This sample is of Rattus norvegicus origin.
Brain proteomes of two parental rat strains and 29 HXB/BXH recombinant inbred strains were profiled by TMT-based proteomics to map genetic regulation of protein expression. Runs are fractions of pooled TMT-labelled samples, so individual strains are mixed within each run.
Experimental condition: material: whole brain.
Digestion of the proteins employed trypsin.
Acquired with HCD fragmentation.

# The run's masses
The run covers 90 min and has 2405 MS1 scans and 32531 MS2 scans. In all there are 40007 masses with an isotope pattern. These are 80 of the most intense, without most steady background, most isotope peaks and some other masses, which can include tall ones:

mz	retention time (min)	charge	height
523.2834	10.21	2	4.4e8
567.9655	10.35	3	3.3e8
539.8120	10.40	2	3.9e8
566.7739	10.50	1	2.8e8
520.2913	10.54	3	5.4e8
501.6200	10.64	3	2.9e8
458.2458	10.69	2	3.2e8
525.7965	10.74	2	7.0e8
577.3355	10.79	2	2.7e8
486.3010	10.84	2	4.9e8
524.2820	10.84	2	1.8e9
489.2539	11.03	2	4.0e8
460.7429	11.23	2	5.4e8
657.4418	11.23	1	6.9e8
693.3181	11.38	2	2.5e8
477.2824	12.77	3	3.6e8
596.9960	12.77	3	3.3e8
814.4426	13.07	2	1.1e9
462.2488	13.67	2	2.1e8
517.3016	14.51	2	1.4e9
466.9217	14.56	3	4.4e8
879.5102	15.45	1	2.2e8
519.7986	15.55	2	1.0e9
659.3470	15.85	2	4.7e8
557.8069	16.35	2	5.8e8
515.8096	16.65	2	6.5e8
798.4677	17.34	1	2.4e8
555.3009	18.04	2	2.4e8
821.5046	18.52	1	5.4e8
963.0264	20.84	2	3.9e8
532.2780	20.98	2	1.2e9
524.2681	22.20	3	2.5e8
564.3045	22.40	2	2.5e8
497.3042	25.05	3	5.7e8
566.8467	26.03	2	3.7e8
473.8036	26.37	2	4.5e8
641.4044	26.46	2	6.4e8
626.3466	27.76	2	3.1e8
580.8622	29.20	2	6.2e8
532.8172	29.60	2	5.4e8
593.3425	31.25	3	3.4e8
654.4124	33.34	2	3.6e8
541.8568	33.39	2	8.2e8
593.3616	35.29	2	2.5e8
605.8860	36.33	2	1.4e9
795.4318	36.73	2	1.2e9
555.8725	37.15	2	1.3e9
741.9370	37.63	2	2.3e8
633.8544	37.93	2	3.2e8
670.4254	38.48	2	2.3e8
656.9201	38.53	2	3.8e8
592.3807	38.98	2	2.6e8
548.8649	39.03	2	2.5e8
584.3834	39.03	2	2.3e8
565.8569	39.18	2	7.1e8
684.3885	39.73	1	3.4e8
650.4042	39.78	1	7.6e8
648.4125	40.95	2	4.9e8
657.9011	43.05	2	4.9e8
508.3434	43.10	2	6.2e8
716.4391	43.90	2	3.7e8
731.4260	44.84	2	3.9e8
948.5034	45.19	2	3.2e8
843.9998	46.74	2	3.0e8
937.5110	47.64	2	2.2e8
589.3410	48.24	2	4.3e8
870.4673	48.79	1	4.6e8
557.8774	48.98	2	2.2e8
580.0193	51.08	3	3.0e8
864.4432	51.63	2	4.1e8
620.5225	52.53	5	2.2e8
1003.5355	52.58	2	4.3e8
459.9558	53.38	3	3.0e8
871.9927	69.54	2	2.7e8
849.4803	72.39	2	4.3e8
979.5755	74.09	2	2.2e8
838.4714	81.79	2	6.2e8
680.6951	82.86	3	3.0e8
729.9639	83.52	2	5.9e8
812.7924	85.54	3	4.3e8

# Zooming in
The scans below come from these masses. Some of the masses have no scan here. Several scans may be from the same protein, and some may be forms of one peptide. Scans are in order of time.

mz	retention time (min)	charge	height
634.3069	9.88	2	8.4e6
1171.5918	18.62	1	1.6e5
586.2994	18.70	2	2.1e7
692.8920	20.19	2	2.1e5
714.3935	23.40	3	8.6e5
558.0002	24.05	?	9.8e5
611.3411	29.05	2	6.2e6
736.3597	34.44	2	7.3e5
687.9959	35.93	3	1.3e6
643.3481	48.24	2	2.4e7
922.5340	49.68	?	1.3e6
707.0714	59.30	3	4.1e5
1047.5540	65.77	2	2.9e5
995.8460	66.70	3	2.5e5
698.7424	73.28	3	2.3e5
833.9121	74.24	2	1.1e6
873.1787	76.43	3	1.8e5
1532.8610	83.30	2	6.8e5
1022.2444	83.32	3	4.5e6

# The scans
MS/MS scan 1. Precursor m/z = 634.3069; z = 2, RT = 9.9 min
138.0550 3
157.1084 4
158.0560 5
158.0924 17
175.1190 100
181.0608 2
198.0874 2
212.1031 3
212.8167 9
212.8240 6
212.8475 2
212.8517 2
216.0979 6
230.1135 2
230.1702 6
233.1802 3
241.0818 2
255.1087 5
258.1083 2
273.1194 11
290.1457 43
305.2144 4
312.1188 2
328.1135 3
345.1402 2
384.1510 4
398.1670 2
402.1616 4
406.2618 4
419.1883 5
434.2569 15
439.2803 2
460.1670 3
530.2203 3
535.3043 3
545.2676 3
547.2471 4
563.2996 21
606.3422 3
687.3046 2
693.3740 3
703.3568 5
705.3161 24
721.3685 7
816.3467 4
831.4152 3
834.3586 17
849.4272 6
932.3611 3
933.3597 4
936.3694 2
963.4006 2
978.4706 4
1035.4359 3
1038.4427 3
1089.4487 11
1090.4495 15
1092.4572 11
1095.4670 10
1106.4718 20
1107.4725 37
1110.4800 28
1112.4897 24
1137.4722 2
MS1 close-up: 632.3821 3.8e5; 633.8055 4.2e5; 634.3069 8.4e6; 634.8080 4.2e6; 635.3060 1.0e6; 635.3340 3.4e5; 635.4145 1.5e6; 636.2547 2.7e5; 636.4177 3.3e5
Putative peptide: [TMTpro]-EEASQEDR
P(correct): 0.99
Marked peaks:
175.1190: y1
290.1457: y2
705.3161: y6
563.2996: b2
158.0924: y1-NH3
834.3586: y7
434.2569: b1
273.1194: y2-NH3
721.3685: b4
216.0979: internal-SQ
849.4272: b5
703.3568: b4-H2O
419.1883: y3
406.2618: a1
157.1084: y1-H2O
547.2471: y4
978.4706: b6
816.3467: y7-H2O
305.2144: intact tag
402.1616: y3-NH3
606.3422: a3
535.3043: a2
460.1670: internal-SQED
831.4152: b5-H2O
530.2203: y4-NH3
693.3740: a4
345.1402: internal-SQE
198.0874: internal-SQ-H2O
230.1135: internal-QE-CO
258.1083: internal-QE
687.3046: y6-H2O

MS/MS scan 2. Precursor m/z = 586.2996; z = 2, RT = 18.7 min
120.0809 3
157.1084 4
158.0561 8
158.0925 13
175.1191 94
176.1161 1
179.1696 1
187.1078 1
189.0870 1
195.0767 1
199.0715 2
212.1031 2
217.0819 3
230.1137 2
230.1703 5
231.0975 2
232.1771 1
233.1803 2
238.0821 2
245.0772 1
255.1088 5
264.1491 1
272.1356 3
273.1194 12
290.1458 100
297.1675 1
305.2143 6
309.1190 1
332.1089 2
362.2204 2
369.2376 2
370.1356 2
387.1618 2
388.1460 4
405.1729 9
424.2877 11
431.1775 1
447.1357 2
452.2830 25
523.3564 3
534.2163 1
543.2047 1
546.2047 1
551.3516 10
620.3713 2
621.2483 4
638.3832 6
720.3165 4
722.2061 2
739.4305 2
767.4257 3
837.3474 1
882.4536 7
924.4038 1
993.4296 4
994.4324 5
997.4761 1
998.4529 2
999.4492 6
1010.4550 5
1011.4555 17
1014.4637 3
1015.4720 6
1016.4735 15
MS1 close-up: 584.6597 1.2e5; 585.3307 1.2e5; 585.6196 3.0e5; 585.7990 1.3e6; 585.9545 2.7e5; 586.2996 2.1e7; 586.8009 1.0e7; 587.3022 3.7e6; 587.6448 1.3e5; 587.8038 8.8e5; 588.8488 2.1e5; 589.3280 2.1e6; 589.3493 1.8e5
Putative peptide: [TMTpro]-FVSEDDR
P(correct): 0.99
Marked peaks:
290.1458: y2
175.1191: y1
452.2830: b1
158.0925: y1-NH3
273.1194: y2-NH3
424.2877: a1
551.3516: b2
405.1729: y3
882.4536: b5
638.3832: b3
305.2143: intact tag
157.1084: y1-H2O
388.1460: y3-NH3
720.3165: y6
621.2483: y5
272.1356: y2-H2O
523.3564: a2
120.0809: Imm-F
217.0819: internal-SE
767.4257: b4
332.1089: internal-SED
620.3713: b3-H2O
447.1357: internal-SEDD
739.4305: a4
199.0715: internal-SE-H2O
387.1618: y3-H2O
245.0772: internal-ED
431.1775: internal-VSED
997.4761: b6
189.0870: internal-SE-CO
187.1078: internal-VS
534.2163: y4

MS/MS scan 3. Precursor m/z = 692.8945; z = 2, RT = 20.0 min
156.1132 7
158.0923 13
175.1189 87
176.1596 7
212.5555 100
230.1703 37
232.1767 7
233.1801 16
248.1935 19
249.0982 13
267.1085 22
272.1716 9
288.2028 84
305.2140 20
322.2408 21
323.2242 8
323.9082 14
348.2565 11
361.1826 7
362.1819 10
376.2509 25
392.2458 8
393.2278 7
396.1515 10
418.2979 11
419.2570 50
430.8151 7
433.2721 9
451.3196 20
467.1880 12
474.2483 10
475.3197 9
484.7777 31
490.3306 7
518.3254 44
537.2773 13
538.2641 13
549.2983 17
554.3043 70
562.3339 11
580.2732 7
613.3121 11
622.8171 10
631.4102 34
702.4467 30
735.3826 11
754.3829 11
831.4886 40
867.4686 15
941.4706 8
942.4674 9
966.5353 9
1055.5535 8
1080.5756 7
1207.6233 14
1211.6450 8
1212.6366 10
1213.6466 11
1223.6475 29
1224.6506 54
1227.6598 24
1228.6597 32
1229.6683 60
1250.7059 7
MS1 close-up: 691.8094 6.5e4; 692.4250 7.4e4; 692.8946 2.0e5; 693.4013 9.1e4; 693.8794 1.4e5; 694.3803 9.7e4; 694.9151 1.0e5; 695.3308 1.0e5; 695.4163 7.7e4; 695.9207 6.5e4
Putative peptide: [TMTpro]-NVIAEHEIR
P(correct): 0.99
Marked peaks:
175.1189: y1
288.2028: y2
554.3043: y4
419.2570: b1
518.3254: b2
831.4886: b5
631.4102: b3
484.7777: b6++
702.4467: b4
267.1085: internal-EH
305.2140: intact tag
549.2983: b7++
867.4686: y7
158.0923: y1-NH3
249.0982: internal-EH-H2O
537.2773: y4-NH3
467.1880: internal-AEHE
754.3829: y6
396.1515: internal-EHE
966.5353: y8
490.3306: a2

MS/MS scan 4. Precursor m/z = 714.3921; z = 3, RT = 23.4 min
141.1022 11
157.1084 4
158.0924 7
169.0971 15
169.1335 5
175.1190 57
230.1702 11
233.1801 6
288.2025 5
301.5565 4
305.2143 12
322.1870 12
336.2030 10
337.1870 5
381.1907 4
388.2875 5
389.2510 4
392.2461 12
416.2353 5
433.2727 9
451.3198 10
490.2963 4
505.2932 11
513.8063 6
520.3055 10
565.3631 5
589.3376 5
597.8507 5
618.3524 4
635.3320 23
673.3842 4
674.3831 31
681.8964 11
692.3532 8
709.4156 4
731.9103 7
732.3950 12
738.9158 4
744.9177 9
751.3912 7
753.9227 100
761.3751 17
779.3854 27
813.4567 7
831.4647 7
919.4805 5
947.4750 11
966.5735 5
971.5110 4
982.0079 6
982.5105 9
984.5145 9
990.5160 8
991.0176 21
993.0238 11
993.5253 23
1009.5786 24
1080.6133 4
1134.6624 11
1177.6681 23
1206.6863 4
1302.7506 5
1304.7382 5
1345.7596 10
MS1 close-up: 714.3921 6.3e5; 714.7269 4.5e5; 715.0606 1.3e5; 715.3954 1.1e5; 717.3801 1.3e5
Putative peptide: [TMTpro]-SQDGSPAPAPVRPSTTLR
P(correct): 0.99
Marked peaks:
753.9227: y15++
175.1190: y1
674.3831: y6
779.3854: b5
1009.5786: y9-NH3
635.3320: b3
1177.6681: y11-NH3
761.3751: b5-H2O
169.0971: internal-PA
392.2461: b1
305.2143: intact tag
947.4750: b7
141.1022: internal-PA-CO
681.8964: y13++
505.2932: y9-NH3++
1345.7596: y13-NH3
520.3055: b2
744.9177: y15-H2O++
692.3532: b4
813.4567: y7-NH3
158.0924: y1-NH3
751.3912: a5
513.8063: y9++
589.3376: y11-NH3++
597.8507: y11++
337.1870: internal-PAPA
919.4805: a7
288.2025: y2
673.3842: y13-NH3++
1080.6133: y10-NH3
389.2510: y3
490.2963: y4
157.1084: y1-H2O

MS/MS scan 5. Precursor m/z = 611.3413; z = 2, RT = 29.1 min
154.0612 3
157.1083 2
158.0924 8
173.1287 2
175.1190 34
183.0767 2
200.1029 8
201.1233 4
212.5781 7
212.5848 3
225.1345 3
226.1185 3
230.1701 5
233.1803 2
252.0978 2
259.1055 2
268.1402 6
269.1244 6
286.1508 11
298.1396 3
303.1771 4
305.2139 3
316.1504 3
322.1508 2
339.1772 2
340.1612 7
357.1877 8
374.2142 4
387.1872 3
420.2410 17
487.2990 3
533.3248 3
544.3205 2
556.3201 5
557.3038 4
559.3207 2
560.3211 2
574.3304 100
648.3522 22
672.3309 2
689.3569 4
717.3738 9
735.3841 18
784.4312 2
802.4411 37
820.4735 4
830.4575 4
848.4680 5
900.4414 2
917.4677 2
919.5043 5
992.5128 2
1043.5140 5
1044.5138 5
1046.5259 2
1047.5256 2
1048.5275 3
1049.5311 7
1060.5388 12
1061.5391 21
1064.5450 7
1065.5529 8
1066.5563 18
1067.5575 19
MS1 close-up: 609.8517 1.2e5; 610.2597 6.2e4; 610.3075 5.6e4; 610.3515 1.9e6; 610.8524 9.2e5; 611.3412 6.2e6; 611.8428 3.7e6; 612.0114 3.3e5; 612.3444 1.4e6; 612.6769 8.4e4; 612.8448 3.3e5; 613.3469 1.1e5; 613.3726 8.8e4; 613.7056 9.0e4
Putative peptide: [TMTpro]-DIDSLAQR
P(correct): 0.99
Marked peaks:
574.3304: y5
802.4411: y7
175.1190: y1
648.3522: b3
735.3841: b4
420.2410: b1
286.1508: y2-NH3
717.3738: b4-H2O
357.1877: y3-NH3
158.0924: y1-NH3
200.1029: internal-AQ
919.5043: b6
848.4680: b5
556.3201: y5-H2O
830.4575: b5-H2O
374.2142: y3
201.1233: internal-SL
303.1771: y2
689.3569: y6
820.4735: a5
557.3038: y5-NH3
533.3248: b2
316.1504: internal-IDS
487.2990: y4
387.1872: internal-DSLA
305.2139: intact tag
298.1396: internal-IDS-H2O
672.3309: y6-NH3
173.1287: internal-SL-CO
157.1083: y1-H2O
784.4312: y7-H2O

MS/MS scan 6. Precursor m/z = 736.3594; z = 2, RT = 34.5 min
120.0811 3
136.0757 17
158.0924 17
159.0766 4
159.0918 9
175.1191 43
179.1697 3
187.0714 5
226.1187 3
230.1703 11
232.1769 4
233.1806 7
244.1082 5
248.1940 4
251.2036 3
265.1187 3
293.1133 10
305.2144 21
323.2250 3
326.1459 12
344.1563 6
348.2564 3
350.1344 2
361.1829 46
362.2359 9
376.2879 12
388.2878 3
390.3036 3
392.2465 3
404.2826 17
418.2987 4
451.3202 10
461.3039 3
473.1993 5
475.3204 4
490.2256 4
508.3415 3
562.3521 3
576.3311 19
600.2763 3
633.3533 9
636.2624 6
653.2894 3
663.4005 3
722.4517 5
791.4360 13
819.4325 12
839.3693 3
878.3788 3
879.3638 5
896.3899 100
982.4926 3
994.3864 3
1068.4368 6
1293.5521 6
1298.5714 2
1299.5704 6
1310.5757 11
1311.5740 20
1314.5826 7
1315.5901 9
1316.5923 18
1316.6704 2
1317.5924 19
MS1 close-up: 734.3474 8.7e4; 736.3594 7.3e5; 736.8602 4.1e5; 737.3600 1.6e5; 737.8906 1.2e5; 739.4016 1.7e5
Putative peptide: [TMTpro]-VGDGWYEGER
P(correct): 0.99
Marked peaks:
896.3899: y7
361.1829: y3
175.1191: y1
305.2144: intact tag
576.3311: b3
404.2826: b1
136.0757: Imm-Y
158.0924: y1-NH3
791.4360: a5
819.4325: b5
376.2879: a1
293.1133: internal-YE
159.0918: Imm-W
633.3533: b4
344.1563: y3-NH3
1068.4368: y9
636.2624: y5-NH3
244.1082: internal-GW
473.1993: y4-NH3
879.3638: y7-NH3
187.0714: internal-EG
490.2256: y4
159.0766: internal-EG-CO
265.1187: internal-YE-CO
994.3864: y8-NH3
653.2894: y5
878.3788: y7-H2O
461.3039: b2
839.3693: y6
982.4926: b6
350.1344: internal-YEG

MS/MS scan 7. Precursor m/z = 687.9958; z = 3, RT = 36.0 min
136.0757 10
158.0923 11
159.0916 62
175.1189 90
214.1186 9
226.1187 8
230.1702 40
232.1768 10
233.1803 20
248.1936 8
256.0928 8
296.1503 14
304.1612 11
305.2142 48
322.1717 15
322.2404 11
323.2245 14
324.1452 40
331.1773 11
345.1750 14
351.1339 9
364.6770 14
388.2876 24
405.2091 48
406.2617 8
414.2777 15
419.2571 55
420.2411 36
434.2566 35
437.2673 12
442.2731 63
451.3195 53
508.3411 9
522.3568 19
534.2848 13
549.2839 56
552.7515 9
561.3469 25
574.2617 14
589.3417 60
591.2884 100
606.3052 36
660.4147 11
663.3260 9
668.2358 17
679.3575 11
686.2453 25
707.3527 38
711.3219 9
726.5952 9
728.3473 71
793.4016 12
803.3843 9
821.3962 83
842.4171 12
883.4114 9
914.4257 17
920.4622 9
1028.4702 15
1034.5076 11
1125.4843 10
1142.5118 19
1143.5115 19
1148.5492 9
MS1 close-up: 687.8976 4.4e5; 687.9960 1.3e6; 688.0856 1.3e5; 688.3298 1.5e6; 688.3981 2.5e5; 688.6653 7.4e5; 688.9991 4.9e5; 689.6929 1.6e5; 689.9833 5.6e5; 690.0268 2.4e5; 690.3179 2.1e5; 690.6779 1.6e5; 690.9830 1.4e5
Putative peptide: [TMTpro]-EDGTNVNNWHWTER
P(correct): 0.99
Marked peaks:
591.2884: y4
175.1189: y1
821.3962: b5
728.3473: y5
159.0916: Imm-W
549.2839: b2
405.2091: y3
305.2142: intact tag
324.1452: internal-WH
707.3527: b4
606.3052: b3
434.2566: b1
1143.5115: y8 iso1
1142.5118: y8
914.4257: y6
1028.4702: y7
296.1503: y4++
364.6770: y5++
574.2617: y4-NH3
793.4016: a5
304.1612: y2
158.0923: y1-NH3
1034.5076: b7
679.3575: a4
1125.4843: y8-NH3
920.4622: b6
214.1186: internal-NV
803.3843: b5-H2O
1148.5492: b8
711.3219: y5-NH3
406.2617: a1

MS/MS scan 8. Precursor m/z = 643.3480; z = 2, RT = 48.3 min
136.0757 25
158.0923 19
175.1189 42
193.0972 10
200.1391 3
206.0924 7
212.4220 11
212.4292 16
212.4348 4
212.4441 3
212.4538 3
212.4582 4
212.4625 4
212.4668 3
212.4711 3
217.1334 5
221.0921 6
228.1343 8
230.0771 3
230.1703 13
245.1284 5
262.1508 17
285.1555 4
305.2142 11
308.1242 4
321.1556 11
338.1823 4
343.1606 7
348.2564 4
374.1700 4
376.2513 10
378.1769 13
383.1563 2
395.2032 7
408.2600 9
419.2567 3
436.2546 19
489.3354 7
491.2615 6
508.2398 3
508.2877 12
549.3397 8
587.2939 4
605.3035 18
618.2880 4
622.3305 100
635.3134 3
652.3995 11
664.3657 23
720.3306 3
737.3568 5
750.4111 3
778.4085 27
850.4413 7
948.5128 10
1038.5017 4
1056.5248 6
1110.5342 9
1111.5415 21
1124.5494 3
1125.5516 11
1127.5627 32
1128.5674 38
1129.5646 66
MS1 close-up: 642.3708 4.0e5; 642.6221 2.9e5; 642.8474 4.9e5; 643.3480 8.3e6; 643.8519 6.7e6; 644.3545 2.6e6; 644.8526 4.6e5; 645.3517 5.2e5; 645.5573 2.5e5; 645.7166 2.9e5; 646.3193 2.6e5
Putative peptide: [TMTpro]-MLDNLGYR
P(correct): 0.99
Marked peaks:
622.3305: y5
175.1189: y1
778.4085: b4
136.0757: Imm-Y
664.3657: b3
158.0923: y1-NH3
436.2546: b1
605.3035: y5-NH3
378.1769: y3-NH3
508.2877: y4
305.2142: intact tag
321.1556: y2-NH3
193.0972: internal-GY-CO
948.5128: b6
408.2600: a1
549.3397: b2
228.1343: internal-NL
395.2032: y3
343.1606: internal-LDN
850.4413: y7
221.0921: internal-GY
491.2615: y4-NH3
737.3568: y6
285.1555: internal-NLG
338.1823: y2
720.3306: y6-NH3
200.1391: internal-NL-CO
750.4111: a4
230.0771: internal-DN

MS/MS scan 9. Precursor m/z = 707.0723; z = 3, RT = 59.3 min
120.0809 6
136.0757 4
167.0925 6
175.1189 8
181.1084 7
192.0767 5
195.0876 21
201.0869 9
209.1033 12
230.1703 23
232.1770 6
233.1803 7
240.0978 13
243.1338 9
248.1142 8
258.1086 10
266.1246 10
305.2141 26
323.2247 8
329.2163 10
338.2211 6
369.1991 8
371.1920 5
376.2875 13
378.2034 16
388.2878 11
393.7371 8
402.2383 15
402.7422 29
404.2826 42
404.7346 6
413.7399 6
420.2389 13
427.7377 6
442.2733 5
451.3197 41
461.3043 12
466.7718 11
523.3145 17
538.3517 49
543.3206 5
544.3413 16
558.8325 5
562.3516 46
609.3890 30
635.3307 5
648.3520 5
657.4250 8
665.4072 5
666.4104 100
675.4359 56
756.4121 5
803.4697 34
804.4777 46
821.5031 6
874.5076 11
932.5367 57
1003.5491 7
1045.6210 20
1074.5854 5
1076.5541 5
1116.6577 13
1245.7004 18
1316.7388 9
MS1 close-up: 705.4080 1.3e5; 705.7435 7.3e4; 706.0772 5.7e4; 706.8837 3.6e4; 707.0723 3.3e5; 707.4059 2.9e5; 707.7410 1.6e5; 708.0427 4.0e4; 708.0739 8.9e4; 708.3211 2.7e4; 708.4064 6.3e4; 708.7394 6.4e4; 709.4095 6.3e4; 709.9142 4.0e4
Putative peptide: [TMTpro]-VGTLEQLAEAHGASK[TMTpro]
P(correct): 0.99
Marked peaks:
666.4104: y4
932.5367: b6
675.4359: b4
538.3517: y2
562.3516: b3
804.4777: b5
404.2826: b1
451.3197: y1
803.4697: y5
609.3890: y3
305.2141: intact tag
195.0876: internal-HG
1045.6210: b7
1245.7004: b9
544.3413: b3-H2O
402.2383: y5++
1116.6577: b8
240.0978: internal-EQ-H2O
376.2875: a1
461.3043: b2
209.1033: internal-AH
874.5076: y6
266.1246: internal-AHG
258.1086: internal-EQ
243.1338: internal-LE
201.0869: internal-AE
1316.7388: b10
657.4250: b4-H2O
181.1084: internal-AH-CO
1003.5491: y7
167.0925: internal-HG-CO
1074.5854: y8
371.1920: internal-LEQ

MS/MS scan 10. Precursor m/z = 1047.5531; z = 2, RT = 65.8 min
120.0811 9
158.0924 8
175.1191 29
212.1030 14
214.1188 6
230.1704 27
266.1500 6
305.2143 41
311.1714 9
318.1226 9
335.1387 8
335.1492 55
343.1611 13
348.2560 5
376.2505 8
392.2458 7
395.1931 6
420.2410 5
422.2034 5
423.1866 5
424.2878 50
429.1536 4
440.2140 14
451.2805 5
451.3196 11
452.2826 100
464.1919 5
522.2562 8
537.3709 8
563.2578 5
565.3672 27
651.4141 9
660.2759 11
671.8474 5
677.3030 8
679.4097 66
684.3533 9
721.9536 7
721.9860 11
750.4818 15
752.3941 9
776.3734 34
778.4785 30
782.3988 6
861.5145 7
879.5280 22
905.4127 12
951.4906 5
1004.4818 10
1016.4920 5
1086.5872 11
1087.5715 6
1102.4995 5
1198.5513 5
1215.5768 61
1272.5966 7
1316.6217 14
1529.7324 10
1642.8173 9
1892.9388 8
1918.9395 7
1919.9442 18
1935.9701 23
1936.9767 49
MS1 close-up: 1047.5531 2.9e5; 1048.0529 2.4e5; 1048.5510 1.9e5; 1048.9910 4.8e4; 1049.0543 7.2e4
Putative peptide: [TMTpro]-FLNVTPNVEVNVEC[Carbamidomethyl]R
P(correct): 0.99
Marked peaks:
452.2826: b1
679.4097: b3
1215.5768: y10
335.1492: y2
424.2878: a1
305.2143: intact tag
776.3734: y6
778.4785: b4
175.1191: y1
565.3672: b2
879.5280: b5
750.4818: a4
212.1030: internal-PN
1316.6217: y11
440.2140: internal-PNVE
343.1611: internal-NVE
905.4127: y7
660.2759: y5-NH3
1529.7324: y13
1004.4818: y8
311.1714: internal-PNV
1642.8173: y14
318.1226: y2-NH3
651.4141: a3
120.0811: Imm-F
677.3030: y5
158.0924: y1-NH3
537.3709: a2
861.5145: b5-H2O
214.1188: internal-NV
563.2578: y4
464.1919: y3
1198.5513: y10-NH3

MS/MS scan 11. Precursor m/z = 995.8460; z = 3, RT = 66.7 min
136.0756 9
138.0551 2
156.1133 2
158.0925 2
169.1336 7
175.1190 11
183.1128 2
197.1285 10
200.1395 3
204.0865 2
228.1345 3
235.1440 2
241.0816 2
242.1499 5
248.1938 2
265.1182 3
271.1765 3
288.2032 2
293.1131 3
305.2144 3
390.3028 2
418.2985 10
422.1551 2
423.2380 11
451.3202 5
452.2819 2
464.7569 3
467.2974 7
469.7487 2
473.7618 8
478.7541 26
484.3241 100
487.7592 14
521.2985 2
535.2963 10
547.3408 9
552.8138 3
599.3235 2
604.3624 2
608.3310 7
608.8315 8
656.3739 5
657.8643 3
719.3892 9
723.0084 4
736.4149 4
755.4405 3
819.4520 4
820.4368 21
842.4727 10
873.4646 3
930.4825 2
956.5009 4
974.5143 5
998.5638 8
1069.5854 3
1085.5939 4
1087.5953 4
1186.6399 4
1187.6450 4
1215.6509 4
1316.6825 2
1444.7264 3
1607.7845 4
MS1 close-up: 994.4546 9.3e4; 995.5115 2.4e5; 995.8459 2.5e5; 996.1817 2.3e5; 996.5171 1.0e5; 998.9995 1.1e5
Putative peptide: [TMTpro]-LEGDM[Oxidation]ATIQVYEETSGVSVGDPVLR
P(correct): 0.90
Marked peaks:
484.3241: y4
175.1190: y1
418.2985: b1
842.4727: y8
197.1285: internal-PV
136.0756: Imm-Y
719.3892: b4
547.3408: b2
998.5638: y10
169.1336: internal-PV-CO
467.2974: y4-NH3
974.5143: b7-CH4SO
656.3739: y6
242.1499: internal-IQ
1607.7845: y15
1087.5953: b8-CH4SO
1187.6450: y12 iso1
1186.6399: y12
1085.5939: y11
1215.6509: b9-CH4SO
305.2144: intact tag
228.1345: internal-QV
271.1765: y2-NH3
293.1131: internal-YE
1444.7264: y14
755.4405: y7
265.1182: internal-YE-CO
873.4646: b6-CH4SO
200.1395: internal-QV-CO
604.3624: b3
422.1551: internal-YEE
390.3028: a1
288.2032: y2
158.0925: y1-NH3

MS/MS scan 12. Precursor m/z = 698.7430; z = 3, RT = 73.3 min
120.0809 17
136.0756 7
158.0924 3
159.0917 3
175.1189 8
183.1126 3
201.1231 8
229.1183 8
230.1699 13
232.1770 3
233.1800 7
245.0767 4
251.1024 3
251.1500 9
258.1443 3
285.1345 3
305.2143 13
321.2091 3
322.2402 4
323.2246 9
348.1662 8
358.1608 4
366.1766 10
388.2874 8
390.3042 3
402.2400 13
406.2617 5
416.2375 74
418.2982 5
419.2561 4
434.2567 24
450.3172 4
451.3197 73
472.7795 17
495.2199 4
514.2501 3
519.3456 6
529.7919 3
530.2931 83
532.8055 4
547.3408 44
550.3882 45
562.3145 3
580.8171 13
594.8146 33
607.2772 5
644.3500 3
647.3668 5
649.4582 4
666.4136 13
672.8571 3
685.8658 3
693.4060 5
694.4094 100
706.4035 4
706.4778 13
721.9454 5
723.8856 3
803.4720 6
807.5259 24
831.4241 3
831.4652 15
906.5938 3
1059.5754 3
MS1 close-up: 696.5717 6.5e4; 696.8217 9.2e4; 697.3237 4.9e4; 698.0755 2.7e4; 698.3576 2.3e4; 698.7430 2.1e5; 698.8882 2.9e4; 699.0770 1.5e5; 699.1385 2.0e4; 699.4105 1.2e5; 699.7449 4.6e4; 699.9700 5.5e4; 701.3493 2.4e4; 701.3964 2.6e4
Putative peptide: [TMTpro]-ELFHLDEVTGVVK[TMTpro]
P(correct): 0.99
Marked peaks:
694.4094: b3
530.2931: b6++
416.2375: b4++
451.3197: y1
550.3882: y2
547.3408: b2
594.8146: b7++
807.5259: y5
434.2567: b1
120.0809: Imm-F
472.7795: b5++
831.4652: b4
305.2143: intact tag
706.4778: y4
666.4136: a3
366.1766: internal-HLD
251.1500: internal-HL
201.1231: internal-VT
229.1183: internal-LD
519.3456: a2
803.4720: a4
406.2617: a1
495.2199: internal-HLDE
649.4582: y3
358.1608: internal-LDE
245.0767: internal-DE
685.8658: b9-H2O++
183.1126: internal-VT-H2O
644.3500: b8++
1059.5754: b6
285.1345: internal-FH
258.1443: internal-VTG
906.5938: y6

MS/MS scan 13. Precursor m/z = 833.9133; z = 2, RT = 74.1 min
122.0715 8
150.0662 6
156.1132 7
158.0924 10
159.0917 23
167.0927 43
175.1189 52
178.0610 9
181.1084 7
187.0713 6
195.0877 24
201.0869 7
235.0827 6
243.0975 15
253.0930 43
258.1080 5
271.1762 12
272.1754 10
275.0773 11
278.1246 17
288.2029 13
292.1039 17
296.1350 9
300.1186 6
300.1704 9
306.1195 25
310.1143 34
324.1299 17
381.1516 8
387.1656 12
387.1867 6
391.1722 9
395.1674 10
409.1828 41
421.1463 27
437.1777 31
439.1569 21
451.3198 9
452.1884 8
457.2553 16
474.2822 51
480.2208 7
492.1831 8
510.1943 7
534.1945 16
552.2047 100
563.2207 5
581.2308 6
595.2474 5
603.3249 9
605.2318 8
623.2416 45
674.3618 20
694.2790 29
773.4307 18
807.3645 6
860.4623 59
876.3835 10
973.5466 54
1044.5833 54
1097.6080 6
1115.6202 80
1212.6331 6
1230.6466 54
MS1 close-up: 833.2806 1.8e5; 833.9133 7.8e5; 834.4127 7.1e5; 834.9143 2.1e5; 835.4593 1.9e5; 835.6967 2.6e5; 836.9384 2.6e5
Putative peptide: [Acetyl]-AEGHDAALSVAEWLR
P(correct): 0.99
Marked peaks:
552.2047: b5
1115.6202: y10
860.4623: y7
1230.6466: y11
1044.5833: y9
973.5466: y8
175.1189: y1
474.2822: y3
623.2416: b6
253.0930: internal-HD
167.0927: internal-GH-CO
409.1828: a4
310.1143: internal-GHD
437.1777: b4
694.2790: b7
306.1195: internal-EGH-H2O
195.0877: internal-GH
159.0917: Imm-W
439.1569: internal-EGHD
674.3618: y5
773.4307: y6
324.1299: internal-EGH
457.2553: y3-NH3
534.1945: b5-H2O
243.0975: b2
288.2029: y2
387.1656: internal-AEW
271.1762: y2-NH3
158.0924: y1-NH3
395.1674: internal-HDAA
876.3835: b9-H2O
272.1754: internal-WL-CO
300.1704: internal-WL
603.3249: y4
381.1516: internal-GHDA
605.2318: b6-H2O
201.0869: internal-AE
807.3645: b8
187.0713: internal-EG
1097.6080: y10-H2O
1212.6331: y11-H2O
300.1186: b3
387.1867: internal-SVAE
258.1080: internal-DAA
595.2474: a6

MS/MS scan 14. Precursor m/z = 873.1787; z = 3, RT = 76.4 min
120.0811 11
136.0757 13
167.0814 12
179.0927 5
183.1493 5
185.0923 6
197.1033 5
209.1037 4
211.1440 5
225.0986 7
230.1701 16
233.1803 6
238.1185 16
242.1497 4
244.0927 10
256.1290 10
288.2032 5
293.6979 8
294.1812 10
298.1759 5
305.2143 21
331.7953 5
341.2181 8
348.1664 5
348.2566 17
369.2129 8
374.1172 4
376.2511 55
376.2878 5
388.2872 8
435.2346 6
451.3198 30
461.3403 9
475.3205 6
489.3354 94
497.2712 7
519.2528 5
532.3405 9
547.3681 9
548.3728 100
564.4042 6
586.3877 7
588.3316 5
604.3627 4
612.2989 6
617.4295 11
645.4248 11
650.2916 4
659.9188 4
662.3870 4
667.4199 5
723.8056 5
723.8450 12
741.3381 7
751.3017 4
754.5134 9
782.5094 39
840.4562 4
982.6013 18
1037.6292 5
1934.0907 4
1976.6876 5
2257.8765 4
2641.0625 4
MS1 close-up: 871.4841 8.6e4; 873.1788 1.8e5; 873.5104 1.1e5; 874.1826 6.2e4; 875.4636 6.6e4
Putative peptide: [TMTpro]-ALPPVPSAIQDEIPLSHPK[TMTpro]
P(correct): 0.90
Marked peaks:
548.3728: y2
489.3354: b2
376.2511: b1
782.5094: b5
451.3198: y1
305.2143: intact tag
982.6013: y6
348.2566: a1
238.1185: internal-PSA-H2O
167.0814: internal-PS-H2O
244.0927: internal-QD
256.1290: internal-PSA
294.1812: internal-PPV
461.3403: a2
754.5134: a5
369.2129: internal-PSAI
586.3877: b3
225.0986: internal-SH
497.2712: internal-PSAIQ
185.0923: internal-PS
612.2989: internal-PSAIQD
435.2346: internal-PLSH
197.1033: internal-SH-CO
183.1493: internal-LP-CO
211.1440: internal-LP
1037.6292: b8
298.1759: internal-PLS
667.4199: y3-H2O
242.1497: internal-IQ

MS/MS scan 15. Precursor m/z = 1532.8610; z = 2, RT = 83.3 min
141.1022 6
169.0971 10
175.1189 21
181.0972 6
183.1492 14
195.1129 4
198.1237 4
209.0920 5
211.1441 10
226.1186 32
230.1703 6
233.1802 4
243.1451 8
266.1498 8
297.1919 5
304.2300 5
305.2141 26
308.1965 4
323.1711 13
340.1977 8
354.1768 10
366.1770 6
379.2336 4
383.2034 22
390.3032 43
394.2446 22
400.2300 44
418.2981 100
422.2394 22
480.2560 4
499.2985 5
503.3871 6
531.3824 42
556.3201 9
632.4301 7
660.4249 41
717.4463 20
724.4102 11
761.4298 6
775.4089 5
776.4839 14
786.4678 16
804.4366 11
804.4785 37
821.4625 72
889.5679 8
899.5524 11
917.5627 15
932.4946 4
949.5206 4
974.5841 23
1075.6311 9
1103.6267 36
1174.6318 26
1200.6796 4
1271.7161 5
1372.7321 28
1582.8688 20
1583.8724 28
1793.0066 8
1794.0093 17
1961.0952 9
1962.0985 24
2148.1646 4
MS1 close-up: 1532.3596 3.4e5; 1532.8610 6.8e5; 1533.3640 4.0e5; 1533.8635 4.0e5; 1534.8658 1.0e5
Putative peptide: [TMTpro]-LLEGSLGEPAPLPLPTPQQPPAGVPQR at M+1
P(correct): 0.90
Marked peaks:
418.2981: b1
821.4625: y8
400.2300: y3
390.3032: a1
531.3824: b2
660.4249: b3
804.4785: b5
1103.6267: b8
226.1186: internal-PQ
1583.8724: y15 iso1
1372.7321: y13
305.2141: intact tag
1174.6318: y11
1962.0985: y19 iso1
974.5841: b7
422.2394: internal-PPAGV
383.2034: y3-NH3
175.1189: y1
717.4463: b4
1582.8688: y15
1794.0093: y17 iso1
786.4678: b5-H2O
917.5627: b6
183.1492: internal-PL-CO
776.4839: a5
323.1711: internal-QPP
804.4366: y8-NH3
899.5524: b6-H2O
724.4102: y7
354.1768: internal-PQQ
169.0971: internal-PA
211.1441: internal-PL
1961.0952: y19
556.3201: y5
1075.6311: a8
1793.0066: y17
266.1498: internal-PAP
889.5679: a6
632.4301: a3
503.3871: a2
141.1022: internal-PA-CO
1271.7161: b10
499.2985: y4
308.1965: internal-PLP
379.2336: internal-PAPL
949.5206: y9
198.1237: internal-PQ-CO
932.4946: y9-NH3
195.1129: internal-PP
1200.6796: b9

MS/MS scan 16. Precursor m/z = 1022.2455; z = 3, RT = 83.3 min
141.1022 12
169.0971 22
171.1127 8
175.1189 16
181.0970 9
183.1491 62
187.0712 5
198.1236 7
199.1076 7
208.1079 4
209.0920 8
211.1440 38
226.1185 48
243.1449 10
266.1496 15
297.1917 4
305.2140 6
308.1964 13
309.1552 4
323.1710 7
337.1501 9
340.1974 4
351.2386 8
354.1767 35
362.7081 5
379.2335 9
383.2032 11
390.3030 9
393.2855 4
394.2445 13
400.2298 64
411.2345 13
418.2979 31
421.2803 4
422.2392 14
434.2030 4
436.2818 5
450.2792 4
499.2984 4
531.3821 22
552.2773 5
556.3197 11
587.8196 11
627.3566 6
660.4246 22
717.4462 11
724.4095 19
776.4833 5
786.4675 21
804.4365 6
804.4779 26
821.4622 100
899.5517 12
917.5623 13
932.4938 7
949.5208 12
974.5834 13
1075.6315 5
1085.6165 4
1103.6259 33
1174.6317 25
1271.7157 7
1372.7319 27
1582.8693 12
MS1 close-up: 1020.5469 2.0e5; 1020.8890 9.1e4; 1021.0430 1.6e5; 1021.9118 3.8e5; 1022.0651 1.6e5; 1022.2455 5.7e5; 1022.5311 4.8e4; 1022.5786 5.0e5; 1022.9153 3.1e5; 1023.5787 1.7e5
Putative peptide: [TMTpro]-LLEGSLGEPAPLPLPTPQQPPAGVPQR at M+1
P(correct): 0.90
Marked peaks:
821.4622: y8
400.2298: y3
183.1491: internal-PL-CO
226.1185: internal-PQ
211.1440: internal-PL
354.1767: internal-PQQ
1103.6259: b8
418.2979: b1
1372.7319: y13
804.4779: b5
1174.6317: y11
169.0971: internal-PA
531.3821: b2
660.4246: b3
786.4675: b5-H2O
724.4095: y7
175.1189: y1
266.1496: internal-PAP
422.2392: internal-PPAGV
308.1964: internal-PLP
917.5623: b6
411.2345: y8++
974.5834: b7
141.1022: internal-PA-CO
1582.8693: y15
899.5517: b6-H2O
949.5208: y9
556.3197: y5
383.2032: y3-NH3
717.4462: b4
587.8196: y11++
390.3030: a1
379.2335: internal-PAPL
181.0970: internal-PT-H2O
171.1127: internal-LG
199.1076: internal-PT
323.1710: internal-QPP
198.1236: internal-PQ-CO
1271.7157: b10
932.4938: y9-NH3
627.3566: y6
804.4365: y8-NH3
305.2140: intact tag
187.0712: internal-EG
776.4833: a5
1075.6315: a8
362.7081: y7++
552.2773: internal-PTPQQ
421.2803: internal-PLPL
499.2984: y4
1085.6165: b8-H2O

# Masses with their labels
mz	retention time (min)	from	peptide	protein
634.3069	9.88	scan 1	[TMTpro]-EEASQEDR	Bsn
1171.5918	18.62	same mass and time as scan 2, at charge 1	[TMTpro]-FVSEDDR	Hspa4
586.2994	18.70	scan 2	[TMTpro]-FVSEDDR	Hspa4
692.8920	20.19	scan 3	[TMTpro]-NVIAEHEIR	Anks1a
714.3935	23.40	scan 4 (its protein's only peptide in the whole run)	[TMTpro]-SQDGSPAPAPVRPSTTLR	Cul9 (rests on one peptide)
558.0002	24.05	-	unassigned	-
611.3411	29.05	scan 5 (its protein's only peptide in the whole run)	[TMTpro]-DIDSLAQR	Lman1 (rests on one peptide)
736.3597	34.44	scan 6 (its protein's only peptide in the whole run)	[TMTpro]-VGDGWYEGER	Arhgef26 (rests on one peptide)
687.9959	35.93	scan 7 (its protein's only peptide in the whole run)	[TMTpro]-EDGTNVNNWHWTER	Ahsa2 (rests on one peptide)
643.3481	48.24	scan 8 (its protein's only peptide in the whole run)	[TMTpro]-MLDNLGYR	Add2 (or a close relative) (rests on one peptide)
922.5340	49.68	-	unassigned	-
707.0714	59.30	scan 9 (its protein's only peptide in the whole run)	[TMTpro]-VGTLEQLAEAHGASK[TMTpro]	Fyco1 (rests on one peptide)
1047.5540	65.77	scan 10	[TMTpro]-FLNVTPNVEVNVEC[Carbamidomethyl]R	Atp1b2
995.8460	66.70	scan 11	[TMTpro]-LEGDM[Oxidation]ATIQVYEETSGVSVGDPVLR	Atp6v1a
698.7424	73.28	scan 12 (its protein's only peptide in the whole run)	[TMTpro]-ELFHLDEVTGVVK[TMTpro]	Pcdh20 (rests on one peptide)
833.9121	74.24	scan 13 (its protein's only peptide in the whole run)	[Acetyl]-AEGHDAALSVAEWLR	Arap1 (rests on one peptide)
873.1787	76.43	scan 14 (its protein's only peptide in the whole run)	[TMTpro]-ALPPVPSAIQDEIPLSHPK[TMTpro]	Tmem237 (rests on one peptide)
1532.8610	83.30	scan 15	[TMTpro]-LLEGSLGEPAPLPLPTPQQPPAGVPQR at M+1	-
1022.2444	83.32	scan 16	[TMTpro]-LLEGSLGEPAPLPLPTPQQPPAGVPQR at M+1	-